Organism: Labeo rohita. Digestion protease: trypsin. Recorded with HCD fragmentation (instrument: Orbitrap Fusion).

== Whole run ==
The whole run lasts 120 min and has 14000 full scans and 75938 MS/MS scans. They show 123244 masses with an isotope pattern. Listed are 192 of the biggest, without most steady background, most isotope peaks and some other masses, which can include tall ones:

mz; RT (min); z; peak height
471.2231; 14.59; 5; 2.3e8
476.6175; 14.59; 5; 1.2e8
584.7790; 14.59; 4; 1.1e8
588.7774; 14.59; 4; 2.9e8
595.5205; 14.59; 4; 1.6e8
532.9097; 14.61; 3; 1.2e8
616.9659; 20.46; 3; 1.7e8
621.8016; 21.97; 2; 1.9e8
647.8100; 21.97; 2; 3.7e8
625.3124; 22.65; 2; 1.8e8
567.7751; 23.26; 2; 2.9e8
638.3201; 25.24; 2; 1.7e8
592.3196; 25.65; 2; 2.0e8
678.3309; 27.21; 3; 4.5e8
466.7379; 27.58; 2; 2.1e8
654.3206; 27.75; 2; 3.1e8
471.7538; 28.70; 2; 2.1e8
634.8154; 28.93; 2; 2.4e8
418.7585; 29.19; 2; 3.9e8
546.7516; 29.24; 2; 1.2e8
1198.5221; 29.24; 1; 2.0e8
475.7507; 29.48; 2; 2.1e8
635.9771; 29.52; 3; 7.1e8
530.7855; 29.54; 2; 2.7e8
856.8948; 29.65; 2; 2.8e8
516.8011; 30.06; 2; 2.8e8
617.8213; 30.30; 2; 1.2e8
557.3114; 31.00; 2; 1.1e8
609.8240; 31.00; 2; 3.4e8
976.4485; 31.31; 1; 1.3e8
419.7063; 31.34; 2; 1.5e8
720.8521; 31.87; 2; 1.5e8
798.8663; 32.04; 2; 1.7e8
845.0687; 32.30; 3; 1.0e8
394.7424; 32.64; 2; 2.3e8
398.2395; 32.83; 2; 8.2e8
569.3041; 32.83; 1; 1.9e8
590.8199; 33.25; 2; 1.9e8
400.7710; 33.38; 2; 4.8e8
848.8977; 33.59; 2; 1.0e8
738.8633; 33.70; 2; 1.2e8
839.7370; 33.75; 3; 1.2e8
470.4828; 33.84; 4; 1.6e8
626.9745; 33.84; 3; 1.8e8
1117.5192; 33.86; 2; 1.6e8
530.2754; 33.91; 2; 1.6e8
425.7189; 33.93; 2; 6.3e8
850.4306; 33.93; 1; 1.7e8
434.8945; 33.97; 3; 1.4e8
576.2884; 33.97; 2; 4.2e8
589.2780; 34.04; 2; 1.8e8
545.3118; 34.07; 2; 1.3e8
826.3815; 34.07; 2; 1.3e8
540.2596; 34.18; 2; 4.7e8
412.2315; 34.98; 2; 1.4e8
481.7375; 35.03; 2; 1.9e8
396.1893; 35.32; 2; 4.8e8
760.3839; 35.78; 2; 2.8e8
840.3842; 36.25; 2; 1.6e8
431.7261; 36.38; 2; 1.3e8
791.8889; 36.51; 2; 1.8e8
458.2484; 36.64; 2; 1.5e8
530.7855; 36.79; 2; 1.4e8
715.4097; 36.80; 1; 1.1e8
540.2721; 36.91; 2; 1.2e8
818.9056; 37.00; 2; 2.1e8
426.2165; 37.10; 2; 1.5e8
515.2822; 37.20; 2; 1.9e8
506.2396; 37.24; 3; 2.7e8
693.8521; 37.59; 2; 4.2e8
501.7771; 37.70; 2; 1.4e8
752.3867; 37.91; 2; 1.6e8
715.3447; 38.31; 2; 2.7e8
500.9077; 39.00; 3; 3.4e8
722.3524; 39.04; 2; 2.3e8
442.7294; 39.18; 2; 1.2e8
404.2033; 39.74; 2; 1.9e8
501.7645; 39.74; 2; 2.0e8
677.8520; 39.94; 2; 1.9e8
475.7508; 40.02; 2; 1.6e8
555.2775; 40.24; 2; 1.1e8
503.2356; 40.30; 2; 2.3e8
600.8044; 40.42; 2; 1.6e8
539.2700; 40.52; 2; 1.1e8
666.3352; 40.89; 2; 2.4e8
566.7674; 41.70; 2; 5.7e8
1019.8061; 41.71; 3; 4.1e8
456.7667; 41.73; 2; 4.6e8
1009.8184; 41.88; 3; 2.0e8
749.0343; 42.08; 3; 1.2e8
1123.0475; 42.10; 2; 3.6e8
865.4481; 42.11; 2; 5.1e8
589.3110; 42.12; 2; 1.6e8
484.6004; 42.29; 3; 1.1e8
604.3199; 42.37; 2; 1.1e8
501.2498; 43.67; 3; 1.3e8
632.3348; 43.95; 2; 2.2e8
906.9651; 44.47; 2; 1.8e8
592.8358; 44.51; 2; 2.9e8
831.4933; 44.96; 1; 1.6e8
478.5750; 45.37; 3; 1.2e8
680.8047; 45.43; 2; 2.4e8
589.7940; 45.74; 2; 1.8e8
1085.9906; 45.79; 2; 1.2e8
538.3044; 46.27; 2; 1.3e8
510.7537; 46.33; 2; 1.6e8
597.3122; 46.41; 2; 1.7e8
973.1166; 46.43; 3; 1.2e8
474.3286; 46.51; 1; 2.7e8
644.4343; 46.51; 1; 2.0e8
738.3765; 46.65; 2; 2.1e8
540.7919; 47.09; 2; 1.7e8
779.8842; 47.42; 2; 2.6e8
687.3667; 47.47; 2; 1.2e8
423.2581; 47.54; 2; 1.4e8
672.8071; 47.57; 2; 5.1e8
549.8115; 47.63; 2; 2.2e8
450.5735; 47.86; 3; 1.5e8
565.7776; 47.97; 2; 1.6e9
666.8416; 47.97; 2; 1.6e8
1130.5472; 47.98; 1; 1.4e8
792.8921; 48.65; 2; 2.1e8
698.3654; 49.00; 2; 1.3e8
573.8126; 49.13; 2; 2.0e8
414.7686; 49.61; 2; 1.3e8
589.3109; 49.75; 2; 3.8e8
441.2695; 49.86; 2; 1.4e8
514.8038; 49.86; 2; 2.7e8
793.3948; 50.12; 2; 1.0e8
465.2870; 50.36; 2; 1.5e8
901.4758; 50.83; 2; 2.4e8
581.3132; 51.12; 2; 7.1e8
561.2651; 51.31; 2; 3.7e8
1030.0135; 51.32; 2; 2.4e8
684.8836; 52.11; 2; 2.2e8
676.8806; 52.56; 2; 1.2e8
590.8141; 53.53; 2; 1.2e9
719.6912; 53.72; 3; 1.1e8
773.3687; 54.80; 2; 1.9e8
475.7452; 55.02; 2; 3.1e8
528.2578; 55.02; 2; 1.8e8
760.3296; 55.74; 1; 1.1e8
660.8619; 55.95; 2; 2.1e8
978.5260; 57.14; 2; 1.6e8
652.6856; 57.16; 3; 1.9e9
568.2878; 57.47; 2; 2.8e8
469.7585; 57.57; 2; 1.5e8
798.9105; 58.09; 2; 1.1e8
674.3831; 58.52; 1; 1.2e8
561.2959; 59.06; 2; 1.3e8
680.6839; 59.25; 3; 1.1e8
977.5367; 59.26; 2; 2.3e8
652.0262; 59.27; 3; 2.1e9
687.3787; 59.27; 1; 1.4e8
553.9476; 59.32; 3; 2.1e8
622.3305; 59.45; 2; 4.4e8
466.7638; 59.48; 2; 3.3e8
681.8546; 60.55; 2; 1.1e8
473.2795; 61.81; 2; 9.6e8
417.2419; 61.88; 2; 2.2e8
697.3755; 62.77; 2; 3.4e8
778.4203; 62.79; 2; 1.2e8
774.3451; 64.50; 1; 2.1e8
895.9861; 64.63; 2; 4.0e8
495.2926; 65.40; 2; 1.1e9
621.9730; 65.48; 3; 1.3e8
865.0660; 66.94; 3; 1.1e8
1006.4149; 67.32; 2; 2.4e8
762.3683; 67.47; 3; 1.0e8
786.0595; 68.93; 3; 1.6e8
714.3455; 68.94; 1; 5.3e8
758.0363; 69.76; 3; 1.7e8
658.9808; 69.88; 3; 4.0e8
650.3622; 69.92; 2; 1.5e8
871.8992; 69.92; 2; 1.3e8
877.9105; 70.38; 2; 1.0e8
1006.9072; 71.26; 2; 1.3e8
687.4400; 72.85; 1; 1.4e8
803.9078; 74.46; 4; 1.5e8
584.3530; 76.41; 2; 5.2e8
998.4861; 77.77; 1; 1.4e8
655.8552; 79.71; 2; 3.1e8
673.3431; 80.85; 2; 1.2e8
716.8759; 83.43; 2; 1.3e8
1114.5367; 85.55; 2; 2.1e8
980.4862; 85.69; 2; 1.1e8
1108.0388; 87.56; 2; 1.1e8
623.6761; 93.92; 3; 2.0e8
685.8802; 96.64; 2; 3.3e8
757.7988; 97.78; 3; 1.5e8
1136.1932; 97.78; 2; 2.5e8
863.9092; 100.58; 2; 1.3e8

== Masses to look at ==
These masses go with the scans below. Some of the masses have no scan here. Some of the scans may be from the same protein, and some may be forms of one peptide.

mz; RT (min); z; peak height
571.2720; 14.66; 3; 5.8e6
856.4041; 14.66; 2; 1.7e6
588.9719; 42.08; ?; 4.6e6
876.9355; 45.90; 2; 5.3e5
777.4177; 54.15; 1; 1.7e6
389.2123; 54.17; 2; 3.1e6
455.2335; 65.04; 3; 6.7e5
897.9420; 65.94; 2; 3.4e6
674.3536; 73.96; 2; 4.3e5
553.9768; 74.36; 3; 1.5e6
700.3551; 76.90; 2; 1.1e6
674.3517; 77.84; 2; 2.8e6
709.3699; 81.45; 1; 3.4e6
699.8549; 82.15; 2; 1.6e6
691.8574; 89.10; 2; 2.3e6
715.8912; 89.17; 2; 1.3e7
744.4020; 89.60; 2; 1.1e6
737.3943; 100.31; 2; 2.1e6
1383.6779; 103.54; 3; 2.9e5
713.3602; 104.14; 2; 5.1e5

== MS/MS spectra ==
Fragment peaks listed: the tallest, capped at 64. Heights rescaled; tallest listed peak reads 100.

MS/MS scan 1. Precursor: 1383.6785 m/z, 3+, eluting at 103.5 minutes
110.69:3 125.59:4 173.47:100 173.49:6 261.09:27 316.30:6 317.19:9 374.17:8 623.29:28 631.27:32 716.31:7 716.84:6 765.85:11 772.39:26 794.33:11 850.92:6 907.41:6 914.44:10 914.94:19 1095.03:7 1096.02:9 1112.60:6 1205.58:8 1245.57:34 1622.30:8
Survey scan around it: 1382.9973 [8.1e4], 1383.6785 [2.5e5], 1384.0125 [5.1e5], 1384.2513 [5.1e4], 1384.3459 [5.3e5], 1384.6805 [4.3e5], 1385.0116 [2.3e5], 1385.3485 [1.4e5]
Match: [Acetyl]-AM[Oxidation]IQEYLGQLTLQLGGGEPTYPTVVADPNFDPDKDAAR [0.90]
Fragment annotation: 317.19 -> y3 | 772.39 -> y7 | 1245.57 -> y11 | 623.29 -> y11++ | 765.85 -> y14++ | 914.44 -> y17++ | 1095.03 -> y20++ | 261.09 -> b2 | 374.17 -> b3 | 631.27 -> b5 | 794.33 -> b6 | 907.41 -> b7 | 1205.58 -> b10 | 914.94 -> y17++ isotope

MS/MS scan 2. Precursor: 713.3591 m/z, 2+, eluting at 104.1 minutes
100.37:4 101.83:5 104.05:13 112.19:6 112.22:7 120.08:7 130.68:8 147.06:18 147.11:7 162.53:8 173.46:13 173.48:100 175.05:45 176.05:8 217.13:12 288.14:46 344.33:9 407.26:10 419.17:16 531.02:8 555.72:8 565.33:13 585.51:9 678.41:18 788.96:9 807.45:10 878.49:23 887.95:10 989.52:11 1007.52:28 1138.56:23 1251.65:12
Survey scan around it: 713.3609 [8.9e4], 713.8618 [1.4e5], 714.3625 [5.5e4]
Match: [Carbamyl]-MLMEAELGTFLK [0.90]
Fragment annotation: 147.11 -> y1 | 407.26 -> y3 | 565.33 -> y5 | 678.41 -> y6 | 807.45 -> y7 | 878.49 -> y8 | 1007.52 -> y9 | 1138.56 -> y10 | 1251.65 -> y11 | 175.05 -> b1 | 288.14 -> b2 | 419.17 -> b3 | 989.52 -> y9-H2O | 147.06 -> a1 | 104.05 -> imm. M | 120.08 -> imm. F

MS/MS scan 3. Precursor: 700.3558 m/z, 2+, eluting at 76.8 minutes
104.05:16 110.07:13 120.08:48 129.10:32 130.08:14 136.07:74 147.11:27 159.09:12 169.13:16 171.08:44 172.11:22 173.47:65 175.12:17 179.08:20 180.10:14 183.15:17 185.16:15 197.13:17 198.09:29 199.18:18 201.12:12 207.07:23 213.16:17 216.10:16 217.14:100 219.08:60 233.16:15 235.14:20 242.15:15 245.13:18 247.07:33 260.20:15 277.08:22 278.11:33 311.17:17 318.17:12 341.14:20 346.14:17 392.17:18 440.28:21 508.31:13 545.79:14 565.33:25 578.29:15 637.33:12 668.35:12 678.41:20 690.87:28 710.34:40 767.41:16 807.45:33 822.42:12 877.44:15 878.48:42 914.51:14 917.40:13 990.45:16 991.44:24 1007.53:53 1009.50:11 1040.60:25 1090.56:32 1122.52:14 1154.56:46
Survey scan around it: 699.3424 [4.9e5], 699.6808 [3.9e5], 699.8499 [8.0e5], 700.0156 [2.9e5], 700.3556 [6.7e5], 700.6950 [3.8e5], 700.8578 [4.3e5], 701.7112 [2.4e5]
Match: MLM[Oxidation]EAELGTFLK picked at isotope +1 [0.99]
Fragment annotation: 147.11 -> y1 | 260.20 -> y2 | 508.31 -> y4 | 565.33 -> y5 | 678.41 -> y6 | 807.45 -> y7 | 878.48 -> y8 | 1007.53 -> y9 | 1154.56 -> y10 | 245.13 -> b2 | 392.17 -> b3 | 129.10 -> y1-H2O | 130.08 -> y1-NH3 | 1090.56 -> y10-CH4SO | 217.14 -> a2 | 104.05 -> imm. M | 120.08 -> imm. F

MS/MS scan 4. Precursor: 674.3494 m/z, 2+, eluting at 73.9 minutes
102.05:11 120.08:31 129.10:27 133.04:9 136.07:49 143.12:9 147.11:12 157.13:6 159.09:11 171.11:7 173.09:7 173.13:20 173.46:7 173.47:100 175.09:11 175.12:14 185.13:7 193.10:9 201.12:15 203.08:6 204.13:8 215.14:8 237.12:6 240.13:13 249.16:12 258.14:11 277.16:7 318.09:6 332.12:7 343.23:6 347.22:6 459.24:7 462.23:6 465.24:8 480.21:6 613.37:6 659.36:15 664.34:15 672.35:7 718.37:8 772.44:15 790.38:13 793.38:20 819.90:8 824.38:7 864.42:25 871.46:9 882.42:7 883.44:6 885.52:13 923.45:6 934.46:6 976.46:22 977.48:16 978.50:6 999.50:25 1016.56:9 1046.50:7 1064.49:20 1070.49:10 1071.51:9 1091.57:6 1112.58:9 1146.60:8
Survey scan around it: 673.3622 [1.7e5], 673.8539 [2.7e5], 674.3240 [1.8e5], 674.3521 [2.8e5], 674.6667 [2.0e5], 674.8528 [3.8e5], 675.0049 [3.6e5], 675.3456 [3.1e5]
Match: AMEMLITVFHR [0.99]
Fragment annotation: 175.12 -> y1 | 459.24 -> y3 | 659.36 -> y5 | 772.44 -> y6 | 885.52 -> y7 | 1016.56 -> y8 | 203.08 -> b2 | 332.12 -> b3 | 790.38 -> b7 | 175.09 -> a2 | 102.05 -> imm. E | 120.08 -> imm. F

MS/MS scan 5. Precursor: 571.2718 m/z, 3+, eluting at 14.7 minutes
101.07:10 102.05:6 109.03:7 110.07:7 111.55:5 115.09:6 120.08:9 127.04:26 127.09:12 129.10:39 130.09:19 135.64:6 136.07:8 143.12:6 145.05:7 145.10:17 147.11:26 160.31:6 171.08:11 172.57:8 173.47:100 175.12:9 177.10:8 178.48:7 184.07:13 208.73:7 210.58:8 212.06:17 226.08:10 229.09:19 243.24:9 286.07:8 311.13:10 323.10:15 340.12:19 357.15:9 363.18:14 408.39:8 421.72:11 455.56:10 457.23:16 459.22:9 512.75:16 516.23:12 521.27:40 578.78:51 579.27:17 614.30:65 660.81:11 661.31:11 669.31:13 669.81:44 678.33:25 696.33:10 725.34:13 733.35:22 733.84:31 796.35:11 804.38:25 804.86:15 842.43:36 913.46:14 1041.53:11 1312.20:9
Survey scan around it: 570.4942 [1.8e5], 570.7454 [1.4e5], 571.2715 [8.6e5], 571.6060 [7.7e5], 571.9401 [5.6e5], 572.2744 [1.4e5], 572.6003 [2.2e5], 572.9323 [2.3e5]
Match: NNQQADQAPRPESEK [0.99]
Fragment annotation: 147.11 -> y1 | 363.18 -> y3 | 842.43 -> y7 | 421.72 -> y7++ | 913.46 -> y8 | 457.23 -> y8++ | 1041.53 -> y9 | 521.27 -> y9++ | 578.78 -> y10++ | 614.30 -> y11++ | 678.33 -> y12++ | 229.09 -> b2 | 357.15 -> b3 | 129.10 -> y1-H2O | 130.09 -> y1-NH3 | 512.75 -> y9-NH3++ | 669.31 -> y12-H2O++ | 669.81 -> y12-NH3++ | 733.35 -> y13-H2O++ | 733.84 -> y13-NH3++ | 212.06 -> b2-NH3 | 340.12 -> b3-NH3 | 101.07 -> imm. Q | 102.05 -> imm. E

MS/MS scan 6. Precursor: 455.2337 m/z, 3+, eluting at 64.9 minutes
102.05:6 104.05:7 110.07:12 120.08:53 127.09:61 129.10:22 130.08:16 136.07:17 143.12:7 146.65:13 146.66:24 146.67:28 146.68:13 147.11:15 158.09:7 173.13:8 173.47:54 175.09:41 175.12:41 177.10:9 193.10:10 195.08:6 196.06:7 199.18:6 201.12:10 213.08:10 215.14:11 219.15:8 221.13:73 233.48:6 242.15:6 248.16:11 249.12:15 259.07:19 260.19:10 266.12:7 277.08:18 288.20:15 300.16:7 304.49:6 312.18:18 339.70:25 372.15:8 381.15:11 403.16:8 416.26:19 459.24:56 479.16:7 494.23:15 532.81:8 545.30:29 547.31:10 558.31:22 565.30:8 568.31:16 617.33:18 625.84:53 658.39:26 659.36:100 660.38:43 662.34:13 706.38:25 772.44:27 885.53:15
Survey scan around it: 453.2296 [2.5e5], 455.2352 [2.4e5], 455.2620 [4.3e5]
Compared with scan 4, this peptide measures about 16.00 Da heavier. Recurring here: that scan's y1, y3, y5, y6 and y7.
Match: AMEM[Oxidation]LITVFHR [0.75]; or AM[Oxidation]EMLITVFHR [0.25]
Localization is not certain.
Fragment annotation, taking the likeliest candidate: 175.12 -> y1 | 312.18 -> y2 | 459.24 -> y3 | 558.31 -> y4 | 659.36 -> y5 | 772.44 -> y6 | 885.53 -> y7 | 479.16 -> b4 | 158.09 -> y1-NH3 | 175.09 -> a2 | 102.05 -> imm. E | 104.05 -> imm. M | 110.07 -> imm. H | 120.08 -> imm. F

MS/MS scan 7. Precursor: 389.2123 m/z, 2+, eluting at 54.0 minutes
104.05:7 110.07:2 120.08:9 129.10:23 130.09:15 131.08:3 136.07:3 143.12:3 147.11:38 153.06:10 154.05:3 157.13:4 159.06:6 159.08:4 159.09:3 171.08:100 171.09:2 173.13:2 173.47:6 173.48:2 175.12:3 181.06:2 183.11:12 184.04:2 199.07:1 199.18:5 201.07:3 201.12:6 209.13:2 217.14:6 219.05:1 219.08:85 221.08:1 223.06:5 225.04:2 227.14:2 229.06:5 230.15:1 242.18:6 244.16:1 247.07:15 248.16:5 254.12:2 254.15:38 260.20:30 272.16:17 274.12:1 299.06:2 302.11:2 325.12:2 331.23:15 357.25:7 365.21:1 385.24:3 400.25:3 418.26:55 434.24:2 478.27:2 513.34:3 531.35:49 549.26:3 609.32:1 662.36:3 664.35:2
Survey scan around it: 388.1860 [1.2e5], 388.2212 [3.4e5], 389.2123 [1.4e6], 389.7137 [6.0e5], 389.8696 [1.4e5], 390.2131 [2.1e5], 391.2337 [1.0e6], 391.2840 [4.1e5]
Match: DMISALK [0.98]
Fragment annotation: 147.11 -> y1 | 260.20 -> y2 | 331.23 -> y3 | 418.26 -> y4 | 531.35 -> y5 | 247.07 -> b2 | 129.10 -> y1-H2O | 130.09 -> y1-NH3 | 242.18 -> y2-H2O | 400.25 -> y4-H2O | 201.12 -> y4-NH3++ | 513.34 -> y5-H2O | 229.06 -> b2-H2O | 219.08 -> a2 | 131.08 -> int. SA-CO | 159.08 -> int. SA | 254.15 -> int. ISA-H2O | 272.16 -> int. ISA | 385.24 -> int. ISAL | 104.05 -> imm. M

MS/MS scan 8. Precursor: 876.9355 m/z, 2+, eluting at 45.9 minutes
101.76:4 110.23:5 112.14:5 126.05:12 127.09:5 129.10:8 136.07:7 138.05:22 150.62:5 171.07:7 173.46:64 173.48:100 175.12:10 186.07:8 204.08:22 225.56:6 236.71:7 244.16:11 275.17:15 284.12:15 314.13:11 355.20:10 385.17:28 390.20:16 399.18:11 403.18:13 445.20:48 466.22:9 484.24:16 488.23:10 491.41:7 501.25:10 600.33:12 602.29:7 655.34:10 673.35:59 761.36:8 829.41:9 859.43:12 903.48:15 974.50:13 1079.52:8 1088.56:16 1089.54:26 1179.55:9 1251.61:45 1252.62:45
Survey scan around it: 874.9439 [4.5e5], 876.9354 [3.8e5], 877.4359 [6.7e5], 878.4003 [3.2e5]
Match: ATETVYNATTTVQEPK [0.99]
Fragment annotation: 244.16 -> y2 | 501.25 -> y4 | 600.33 -> y5 | 903.48 -> y8 | 974.50 -> y9 | 1088.56 -> y10 | 1251.61 -> y11 | 403.18 -> b4 | 1252.62 -> b12 | 129.10 -> y1-H2O | 355.20 -> y3-H2O | 284.12 -> b3-H2O | 385.17 -> b4-H2O | 484.24 -> b5-H2O | 136.07 -> imm. Y

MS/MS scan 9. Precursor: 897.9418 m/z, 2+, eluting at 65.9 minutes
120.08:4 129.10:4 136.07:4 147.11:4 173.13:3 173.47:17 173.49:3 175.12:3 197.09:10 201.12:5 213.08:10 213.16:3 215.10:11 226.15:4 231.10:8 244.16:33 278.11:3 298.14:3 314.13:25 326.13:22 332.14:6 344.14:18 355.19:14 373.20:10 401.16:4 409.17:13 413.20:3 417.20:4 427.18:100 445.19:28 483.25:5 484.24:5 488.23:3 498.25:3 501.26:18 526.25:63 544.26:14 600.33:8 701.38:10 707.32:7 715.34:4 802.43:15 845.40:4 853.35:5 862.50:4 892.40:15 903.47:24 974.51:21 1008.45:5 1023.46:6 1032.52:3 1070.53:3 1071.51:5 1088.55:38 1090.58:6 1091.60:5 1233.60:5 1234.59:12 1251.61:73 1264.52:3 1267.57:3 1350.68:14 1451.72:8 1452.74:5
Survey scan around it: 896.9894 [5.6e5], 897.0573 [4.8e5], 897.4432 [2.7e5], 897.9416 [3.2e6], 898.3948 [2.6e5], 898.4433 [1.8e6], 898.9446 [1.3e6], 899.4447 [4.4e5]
Against scan 8, this peptide measures about 42.01 Da heavier. Shared peaks include scan 8's y2, y4, y5, y8, y9, y10 and y11. Moved by the same mass: that scan's b4 to 445.19.
Match: [Acetyl]-ATETVYNATTTVQEPK [0.99]
Fragment annotation: 147.11 -> y1 | 244.16 -> y2 | 373.20 -> y3 | 501.26 -> y4 | 600.33 -> y5 | 701.38 -> y6 | 802.43 -> y7 | 903.47 -> y8 | 974.51 -> y9 | 1088.55 -> y10 | 1251.61 -> y11 | 1350.68 -> y12 | 1451.72 -> y13 | 215.10 -> b2 | 344.14 -> b3 | 445.19 -> b4 | 544.26 -> b5 | 707.32 -> b6 | 892.40 -> b8 | 129.10 -> y1-H2O | 226.15 -> y2-H2O | 355.19 -> y3-H2O | 483.25 -> y4-H2O | 484.24 -> y4-NH3 | 1070.53 -> y10-H2O | 1071.51 -> y10-NH3 | 1233.60 -> y11-H2O | 1234.59 -> y11-NH3 | 197.09 -> b2-H2O | 326.13 -> b3-H2O | 427.18 -> b4-H2O | 526.25 -> b5-H2O | 417.20 -> a4 | 173.13 -> int. TV-CO | 201.12 -> int. TV | 213.08 -> int. TE-H2O | 231.10 -> int. TE | 278.11 -> int. YN | 314.13 -> int. TET-H2O | 332.14 -> int. TET | 136.07 -> imm. Y

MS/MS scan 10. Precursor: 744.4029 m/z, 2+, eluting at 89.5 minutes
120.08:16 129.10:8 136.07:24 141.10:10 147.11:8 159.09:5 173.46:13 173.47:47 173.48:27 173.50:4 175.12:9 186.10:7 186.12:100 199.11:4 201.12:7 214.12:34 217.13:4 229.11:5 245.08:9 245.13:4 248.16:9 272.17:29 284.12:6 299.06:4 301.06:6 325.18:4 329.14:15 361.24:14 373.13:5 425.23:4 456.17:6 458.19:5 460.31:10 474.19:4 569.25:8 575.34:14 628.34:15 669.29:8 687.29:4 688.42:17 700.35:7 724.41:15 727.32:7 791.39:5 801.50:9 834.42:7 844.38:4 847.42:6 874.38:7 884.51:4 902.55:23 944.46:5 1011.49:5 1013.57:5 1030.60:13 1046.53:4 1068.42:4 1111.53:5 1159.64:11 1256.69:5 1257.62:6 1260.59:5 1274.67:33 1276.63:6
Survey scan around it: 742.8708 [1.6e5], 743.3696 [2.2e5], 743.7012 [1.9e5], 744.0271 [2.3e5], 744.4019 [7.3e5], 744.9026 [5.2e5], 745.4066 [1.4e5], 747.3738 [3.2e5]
Match: [Carbamidomethyl]-GVDEQTIIDVLTK [0.70]; or anything else [0.30]
Fragment annotation: 147.11 -> y1 | 248.16 -> y2 | 361.24 -> y3 | 460.31 -> y4 | 575.34 -> y5 | 688.42 -> y6 | 801.50 -> y7 | 902.55 -> y8 | 1030.60 -> y9 | 1159.64 -> y10 | 1274.67 -> y11 | 214.12 -> b2 | 329.14 -> b3 | 458.19 -> b4 | 687.29 -> b6 | 129.10 -> y1-H2O | 1013.57 -> y9-NH3 | 669.29 -> b6-H2O | 186.12 -> a2 | 201.12 -> int. ID-CO | 229.11 -> int. ID | 245.08 -> int. DE | 373.13 -> int. DEQ

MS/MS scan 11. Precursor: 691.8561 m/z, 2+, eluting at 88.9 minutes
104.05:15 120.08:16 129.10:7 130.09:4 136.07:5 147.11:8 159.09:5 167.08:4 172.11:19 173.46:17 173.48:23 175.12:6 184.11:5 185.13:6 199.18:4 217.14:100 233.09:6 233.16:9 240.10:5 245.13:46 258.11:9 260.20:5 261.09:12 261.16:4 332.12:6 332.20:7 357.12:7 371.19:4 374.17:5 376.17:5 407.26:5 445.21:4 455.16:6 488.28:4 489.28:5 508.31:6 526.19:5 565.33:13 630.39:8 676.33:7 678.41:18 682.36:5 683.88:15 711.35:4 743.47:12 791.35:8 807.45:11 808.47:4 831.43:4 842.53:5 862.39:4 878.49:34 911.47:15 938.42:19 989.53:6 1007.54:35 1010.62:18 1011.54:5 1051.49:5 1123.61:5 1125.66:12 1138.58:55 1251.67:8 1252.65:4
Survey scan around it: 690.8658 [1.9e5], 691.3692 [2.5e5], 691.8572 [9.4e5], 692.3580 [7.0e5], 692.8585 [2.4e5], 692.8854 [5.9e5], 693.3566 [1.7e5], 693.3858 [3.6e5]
Relative to scan 2, the neutral mass is about 43.01 Da lighter. Shared peaks include scan 2's y3, y5, y6, y7, y8, y9, y10 and y11. Shifted by that mass: that scan's b2 to 245.13, b3 to 376.17.
Match: MLMEAELGTFLK [0.99]
Fragment annotation: 147.11 -> y1 | 260.20 -> y2 | 407.26 -> y3 | 508.31 -> y4 | 565.33 -> y5 | 678.41 -> y6 | 807.45 -> y7 | 878.49 -> y8 | 1007.54 -> y9 | 1138.58 -> y10 | 1251.67 -> y11 | 245.13 -> b2 | 376.17 -> b3 | 129.10 -> y1-H2O | 130.09 -> y1-NH3 | 989.53 -> y9-H2O | 217.14 -> a2 | 233.09 -> int. ME-CO | 233.16 -> int. FL-CO | 261.09 -> int. ME | 261.16 -> int. FL | 332.12 -> int. MEA | 371.19 -> int. AELG | 374.17 -> int. LME | 445.21 -> int. LMEA | 104.05 -> imm. M | 120.08 -> imm. F

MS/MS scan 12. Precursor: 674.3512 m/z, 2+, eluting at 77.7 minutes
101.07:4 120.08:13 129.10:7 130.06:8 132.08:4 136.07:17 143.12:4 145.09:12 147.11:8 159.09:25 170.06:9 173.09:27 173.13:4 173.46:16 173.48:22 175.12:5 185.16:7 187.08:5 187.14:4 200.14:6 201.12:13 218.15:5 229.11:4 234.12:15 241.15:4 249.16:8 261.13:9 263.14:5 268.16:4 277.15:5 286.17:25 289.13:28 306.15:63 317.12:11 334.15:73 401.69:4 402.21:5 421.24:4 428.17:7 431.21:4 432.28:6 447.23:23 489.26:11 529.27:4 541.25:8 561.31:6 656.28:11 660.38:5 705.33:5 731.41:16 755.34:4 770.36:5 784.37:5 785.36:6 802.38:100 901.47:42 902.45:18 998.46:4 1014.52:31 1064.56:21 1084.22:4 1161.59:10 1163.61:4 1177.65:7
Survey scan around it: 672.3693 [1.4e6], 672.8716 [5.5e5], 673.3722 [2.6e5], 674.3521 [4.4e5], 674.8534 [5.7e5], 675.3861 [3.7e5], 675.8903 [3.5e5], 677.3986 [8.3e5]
Match: WFIVPSENLDK [0.99]
Fragment annotation: 147.11 -> y1 | 489.26 -> y4 | 705.33 -> y6 | 802.38 -> y7 | 401.69 -> y7++ | 1014.52 -> y9 | 1161.59 -> y10 | 334.15 -> b2 | 447.23 -> b3 | 129.10 -> y1-H2O | 784.37 -> y7-H2O | 785.36 -> y7-NH3 | 306.15 -> a2 | 201.12 -> int. LD-CO | 229.11 -> int. LD | 428.17 -> int. PSEN | 541.25 -> int. PSENL | 656.28 -> int. PSENLD | 120.08 -> imm. F | 159.09 -> imm. W

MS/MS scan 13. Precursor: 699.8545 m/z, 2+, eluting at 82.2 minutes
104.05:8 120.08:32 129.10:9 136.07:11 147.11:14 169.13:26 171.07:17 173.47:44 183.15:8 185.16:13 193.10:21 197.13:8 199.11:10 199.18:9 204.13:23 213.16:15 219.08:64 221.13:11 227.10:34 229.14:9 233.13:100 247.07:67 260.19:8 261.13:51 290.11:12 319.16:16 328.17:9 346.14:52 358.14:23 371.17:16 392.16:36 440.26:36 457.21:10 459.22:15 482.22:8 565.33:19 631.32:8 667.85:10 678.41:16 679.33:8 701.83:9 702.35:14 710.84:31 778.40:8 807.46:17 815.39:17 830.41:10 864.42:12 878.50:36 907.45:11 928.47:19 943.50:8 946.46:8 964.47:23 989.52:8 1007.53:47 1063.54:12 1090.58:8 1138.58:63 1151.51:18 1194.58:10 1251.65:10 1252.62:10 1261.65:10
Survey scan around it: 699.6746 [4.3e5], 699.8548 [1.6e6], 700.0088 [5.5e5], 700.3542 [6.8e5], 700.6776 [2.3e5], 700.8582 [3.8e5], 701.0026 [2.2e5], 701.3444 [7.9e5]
Against scan 11, this peptide measures about 16.00 Da heavier. Recurring here: scan 11's y2, y5, y6, y7, y8, y9, y10 and y11. Shifted by that mass: that scan's b2 to 261.13, b3 to 392.16.
Match: M[Oxidation]LMEAELGTFLK [0.99]
Fragment annotation: 147.11 -> y1 | 260.19 -> y2 | 565.33 -> y5 | 678.41 -> y6 | 807.46 -> y7 | 878.50 -> y8 | 1007.53 -> y9 | 1138.58 -> y10 | 1251.65 -> y11 | 261.13 -> b2 | 392.16 -> b3 | 129.10 -> y1-H2O | 989.52 -> y9-H2O | 197.13 -> b2-CH4SO | 328.17 -> b3-CH4SO | 457.21 -> b4-CH4SO | 233.13 -> a2 | 667.85 -> precursor-CH4SO++ | 104.05 -> imm. M | 120.08 -> imm. F

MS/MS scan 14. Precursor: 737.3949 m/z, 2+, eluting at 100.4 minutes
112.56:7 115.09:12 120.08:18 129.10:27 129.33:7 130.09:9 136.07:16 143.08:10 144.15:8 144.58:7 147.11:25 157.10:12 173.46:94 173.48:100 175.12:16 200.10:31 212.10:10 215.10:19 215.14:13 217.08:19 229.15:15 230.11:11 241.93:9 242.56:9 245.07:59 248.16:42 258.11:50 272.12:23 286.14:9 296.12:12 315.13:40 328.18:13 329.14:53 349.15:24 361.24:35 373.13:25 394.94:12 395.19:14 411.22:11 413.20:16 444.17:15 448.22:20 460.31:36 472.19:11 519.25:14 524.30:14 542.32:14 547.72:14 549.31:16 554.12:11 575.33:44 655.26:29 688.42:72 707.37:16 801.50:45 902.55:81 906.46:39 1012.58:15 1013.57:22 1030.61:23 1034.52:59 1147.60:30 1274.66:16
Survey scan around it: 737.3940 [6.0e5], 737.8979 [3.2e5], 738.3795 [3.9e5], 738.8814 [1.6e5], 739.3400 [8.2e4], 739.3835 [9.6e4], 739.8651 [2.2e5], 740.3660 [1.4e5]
Match: [Carbamyl]-GVDEQTIIDVLTK [0.85]; or anything else [0.15]
Fragment annotation: 147.11 -> y1 | 248.16 -> y2 | 361.24 -> y3 | 460.31 -> y4 | 575.33 -> y5 | 688.42 -> y6 | 801.50 -> y7 | 902.55 -> y8 | 1030.61 -> y9 | 200.10 -> b2 | 315.13 -> b3 | 444.17 -> b4 | 129.10 -> y1-H2O | 130.09 -> y1-NH3 | 1013.57 -> y9-NH3 | 655.26 -> b6-H2O | 328.18 -> int. IDV | 373.13 -> int. DEQ

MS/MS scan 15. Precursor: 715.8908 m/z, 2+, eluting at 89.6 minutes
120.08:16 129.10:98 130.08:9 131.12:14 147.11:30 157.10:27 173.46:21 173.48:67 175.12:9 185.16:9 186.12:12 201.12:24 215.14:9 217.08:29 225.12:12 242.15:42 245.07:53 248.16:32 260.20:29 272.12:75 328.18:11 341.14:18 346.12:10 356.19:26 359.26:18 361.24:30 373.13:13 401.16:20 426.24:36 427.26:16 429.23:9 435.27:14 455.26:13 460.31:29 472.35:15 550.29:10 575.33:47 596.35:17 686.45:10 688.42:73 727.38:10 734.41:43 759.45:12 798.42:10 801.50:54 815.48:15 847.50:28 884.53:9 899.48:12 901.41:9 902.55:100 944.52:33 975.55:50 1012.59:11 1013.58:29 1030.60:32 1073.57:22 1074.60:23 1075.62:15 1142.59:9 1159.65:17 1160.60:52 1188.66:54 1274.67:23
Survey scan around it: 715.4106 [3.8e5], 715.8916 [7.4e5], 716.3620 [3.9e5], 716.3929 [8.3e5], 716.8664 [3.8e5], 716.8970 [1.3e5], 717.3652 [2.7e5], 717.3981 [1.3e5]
Compared with scan 14, the neutral mass is about 43.01 Da lighter. Recurring here: scan 14's y2, y3, y4, y5, y6, y7, y8 and y9. Moved by the same mass: scan 14's b2 to 157.10, b3 to 272.12, b4 to 401.16.
Match: GVDEQTIIDVLTK [0.99]
Fragment annotation: 147.11 -> y1 | 248.16 -> y2 | 361.24 -> y3 | 460.31 -> y4 | 575.33 -> y5 | 688.42 -> y6 | 801.50 -> y7 | 902.55 -> y8 | 1030.60 -> y9 | 1159.65 -> y10 | 1274.67 -> y11 | 157.10 -> b2 | 272.12 -> b3 | 401.16 -> b4 | 130.08 -> y1-NH3 | 1012.59 -> y9-H2O | 1013.58 -> y9-NH3 | 129.10 -> a2 | 215.14 -> int. TI | 217.08 -> int. DE-CO | 245.07 -> int. DE | 328.18 -> int. IDV | 373.13 -> int. DEQ
Likely interfering peptide: LQNVQIALDFLR/2 at m/z 715.41, with 175.12 -> y1 | 242.15 -> b2 | 356.19 -> b3 | 435.27 -> y3 | 455.26 -> b4 | 550.29 -> y4 | 734.41 -> y6 | 847.50 -> y7 | 975.55 -> y8 | 1188.66 -> y10

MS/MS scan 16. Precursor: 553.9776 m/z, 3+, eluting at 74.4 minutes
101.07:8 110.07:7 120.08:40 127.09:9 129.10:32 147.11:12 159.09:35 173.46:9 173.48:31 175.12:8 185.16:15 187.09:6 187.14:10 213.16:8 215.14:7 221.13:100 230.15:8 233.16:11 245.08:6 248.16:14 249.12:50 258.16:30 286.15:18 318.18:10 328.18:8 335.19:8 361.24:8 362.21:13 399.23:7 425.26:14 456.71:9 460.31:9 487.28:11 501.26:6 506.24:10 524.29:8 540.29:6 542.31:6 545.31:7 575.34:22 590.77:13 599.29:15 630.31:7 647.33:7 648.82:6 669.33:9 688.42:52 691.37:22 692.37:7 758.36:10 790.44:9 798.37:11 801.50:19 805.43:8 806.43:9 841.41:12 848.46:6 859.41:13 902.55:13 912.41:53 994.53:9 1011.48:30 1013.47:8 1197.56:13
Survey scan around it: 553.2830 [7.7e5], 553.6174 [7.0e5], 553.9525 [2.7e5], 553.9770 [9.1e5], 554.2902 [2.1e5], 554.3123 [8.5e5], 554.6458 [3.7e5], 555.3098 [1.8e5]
Compared with scan 15, the neutral mass is about 229.14 Da heavier. Shared peaks include scan 15's y1, y2, y3, y4, y5, y6, y7 and y8. Shifted by that mass: scan 15's b3 to 501.26 (b5 here), b4 to 630.31 (b6 here).
Match: TKGVDEQTIIDVLTK [0.99]
Fragment annotation: 147.11 -> y1 | 248.16 -> y2 | 361.24 -> y3 | 460.31 -> y4 | 575.34 -> y5 | 688.42 -> y6 | 801.50 -> y7 | 902.55 -> y8 | 230.15 -> b2 | 501.26 -> b5 | 630.31 -> b6 | 758.36 -> b7 | 859.41 -> b8 | 129.10 -> y1-H2O | 841.41 -> b8-H2O | 328.18 -> int. IDV | 101.07 -> imm. Q
Likely interfering peptide: TFLVWVNEEDHLR/3 at m/z 553.28, with 175.12 -> y1 | 249.12 -> b2 | 362.21 -> b3 | 425.26 -> y3 | 669.33 -> y5 | 798.37 -> y6 | 912.41 -> y7 | 1011.48 -> y8 | 1197.56 -> y9

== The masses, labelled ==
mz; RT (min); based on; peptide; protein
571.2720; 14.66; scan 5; NNQQADQAPRPESEK; CKLF-like MARVEL transmembrane domain-containing protein 6 (A0ABQ8LXK4)
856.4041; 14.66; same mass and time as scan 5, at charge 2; NNQQADQAPRPESEK; CKLF-like MARVEL transmembrane domain-containing protein 6 (A0ABQ8LXK4)
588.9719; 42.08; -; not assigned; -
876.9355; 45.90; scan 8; ATETVYNATTTVQEPK; CKLF-like MARVEL transmembrane domain-containing protein 6 (A0ABQ8LXK4)
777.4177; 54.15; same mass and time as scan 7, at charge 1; DMISALK; Annexin (A0ABQ8LD50)
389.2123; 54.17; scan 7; DMISALK; Annexin (A0ABQ8LD50)
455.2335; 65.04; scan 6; AMEM[Oxidation]LITVFHR (site uncertain); Dolichyl-diphosphooligosaccharide--protein glycosyltransferase subunit KCP2 (A0A498LPF0)
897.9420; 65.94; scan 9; [Acetyl]-ATETVYNATTTVQEPK; CKLF-like MARVEL transmembrane domain-containing protein 6 (A0ABQ8LXK4)
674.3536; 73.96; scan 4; AMEMLITVFHR; Dolichyl-diphosphooligosaccharide--protein glycosyltransferase subunit KCP2 (A0A498LPF0)
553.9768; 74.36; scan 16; TKGVDEQTIIDVLTK; Annexin (A0ABQ8LD50)
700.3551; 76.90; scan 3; MLM[Oxidation]EAELGTFLK picked at isotope +1; Dolichyl-diphosphooligosaccharide--protein glycosyltransferase subunit KCP2 (A0A498LPF0)
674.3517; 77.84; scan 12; WFIVPSENLDK; CKLF-like MARVEL transmembrane domain-containing protein 6 (A0ABQ8LXK4)
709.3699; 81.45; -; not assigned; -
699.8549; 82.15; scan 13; M[Oxidation]LMEAELGTFLK; Dolichyl-diphosphooligosaccharide--protein glycosyltransferase subunit KCP2 (A0A498LPF0)
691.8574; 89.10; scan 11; MLMEAELGTFLK; Dolichyl-diphosphooligosaccharide--protein glycosyltransferase subunit KCP2 (A0A498LPF0)
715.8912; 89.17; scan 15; GVDEQTIIDVLTK; Annexin (A0ABQ8LD50)
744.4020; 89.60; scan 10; [Carbamidomethyl]-GVDEQTIIDVLTK (uncertain); Annexin (A0ABQ8LD50), if the peptide is right
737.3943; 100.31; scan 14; [Carbamyl]-GVDEQTIIDVLTK; Annexin (A0ABQ8LD50)
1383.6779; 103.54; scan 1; [Acetyl]-AM[Oxidation]IQEYLGQLTLQLGGGEPTYPTVVADPNFDPDKDAAR; Annexin (A0ABQ8LD50)
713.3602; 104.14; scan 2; [Carbamyl]-MLMEAELGTFLK; Dolichyl-diphosphooligosaccharide--protein glycosyltransferase subunit KCP2 (A0A498LPF0)

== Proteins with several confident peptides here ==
- Scans 1, 7, 14, 15 and 16: 4 peptides of Annexin (H4Q32_018301, A0ABQ8LD50). These scans cover residues 2-39, 46-60 and 80-86 of its 337 residues. Scan 10 may belong here too.
- Scans 2, 3, 4, 6, 11 and 13: 2 peptides of Dolichyl-diphosphooligosaccharide--protein glycosyltransferase subunit KCP2 (ROHU_030847, A0A498LPF0). These scans cover residues 84-94 and 112-123 of its 178 residues.
- Scans 5, 8, 9 and 12: 3 peptides of CKLF-like MARVEL transmembrane domain-containing protein 6 (H4Q32_017315, A0ABQ8LXK4). These scans cover residues 2-17, 21-31 and 133-147 of its 156 residues.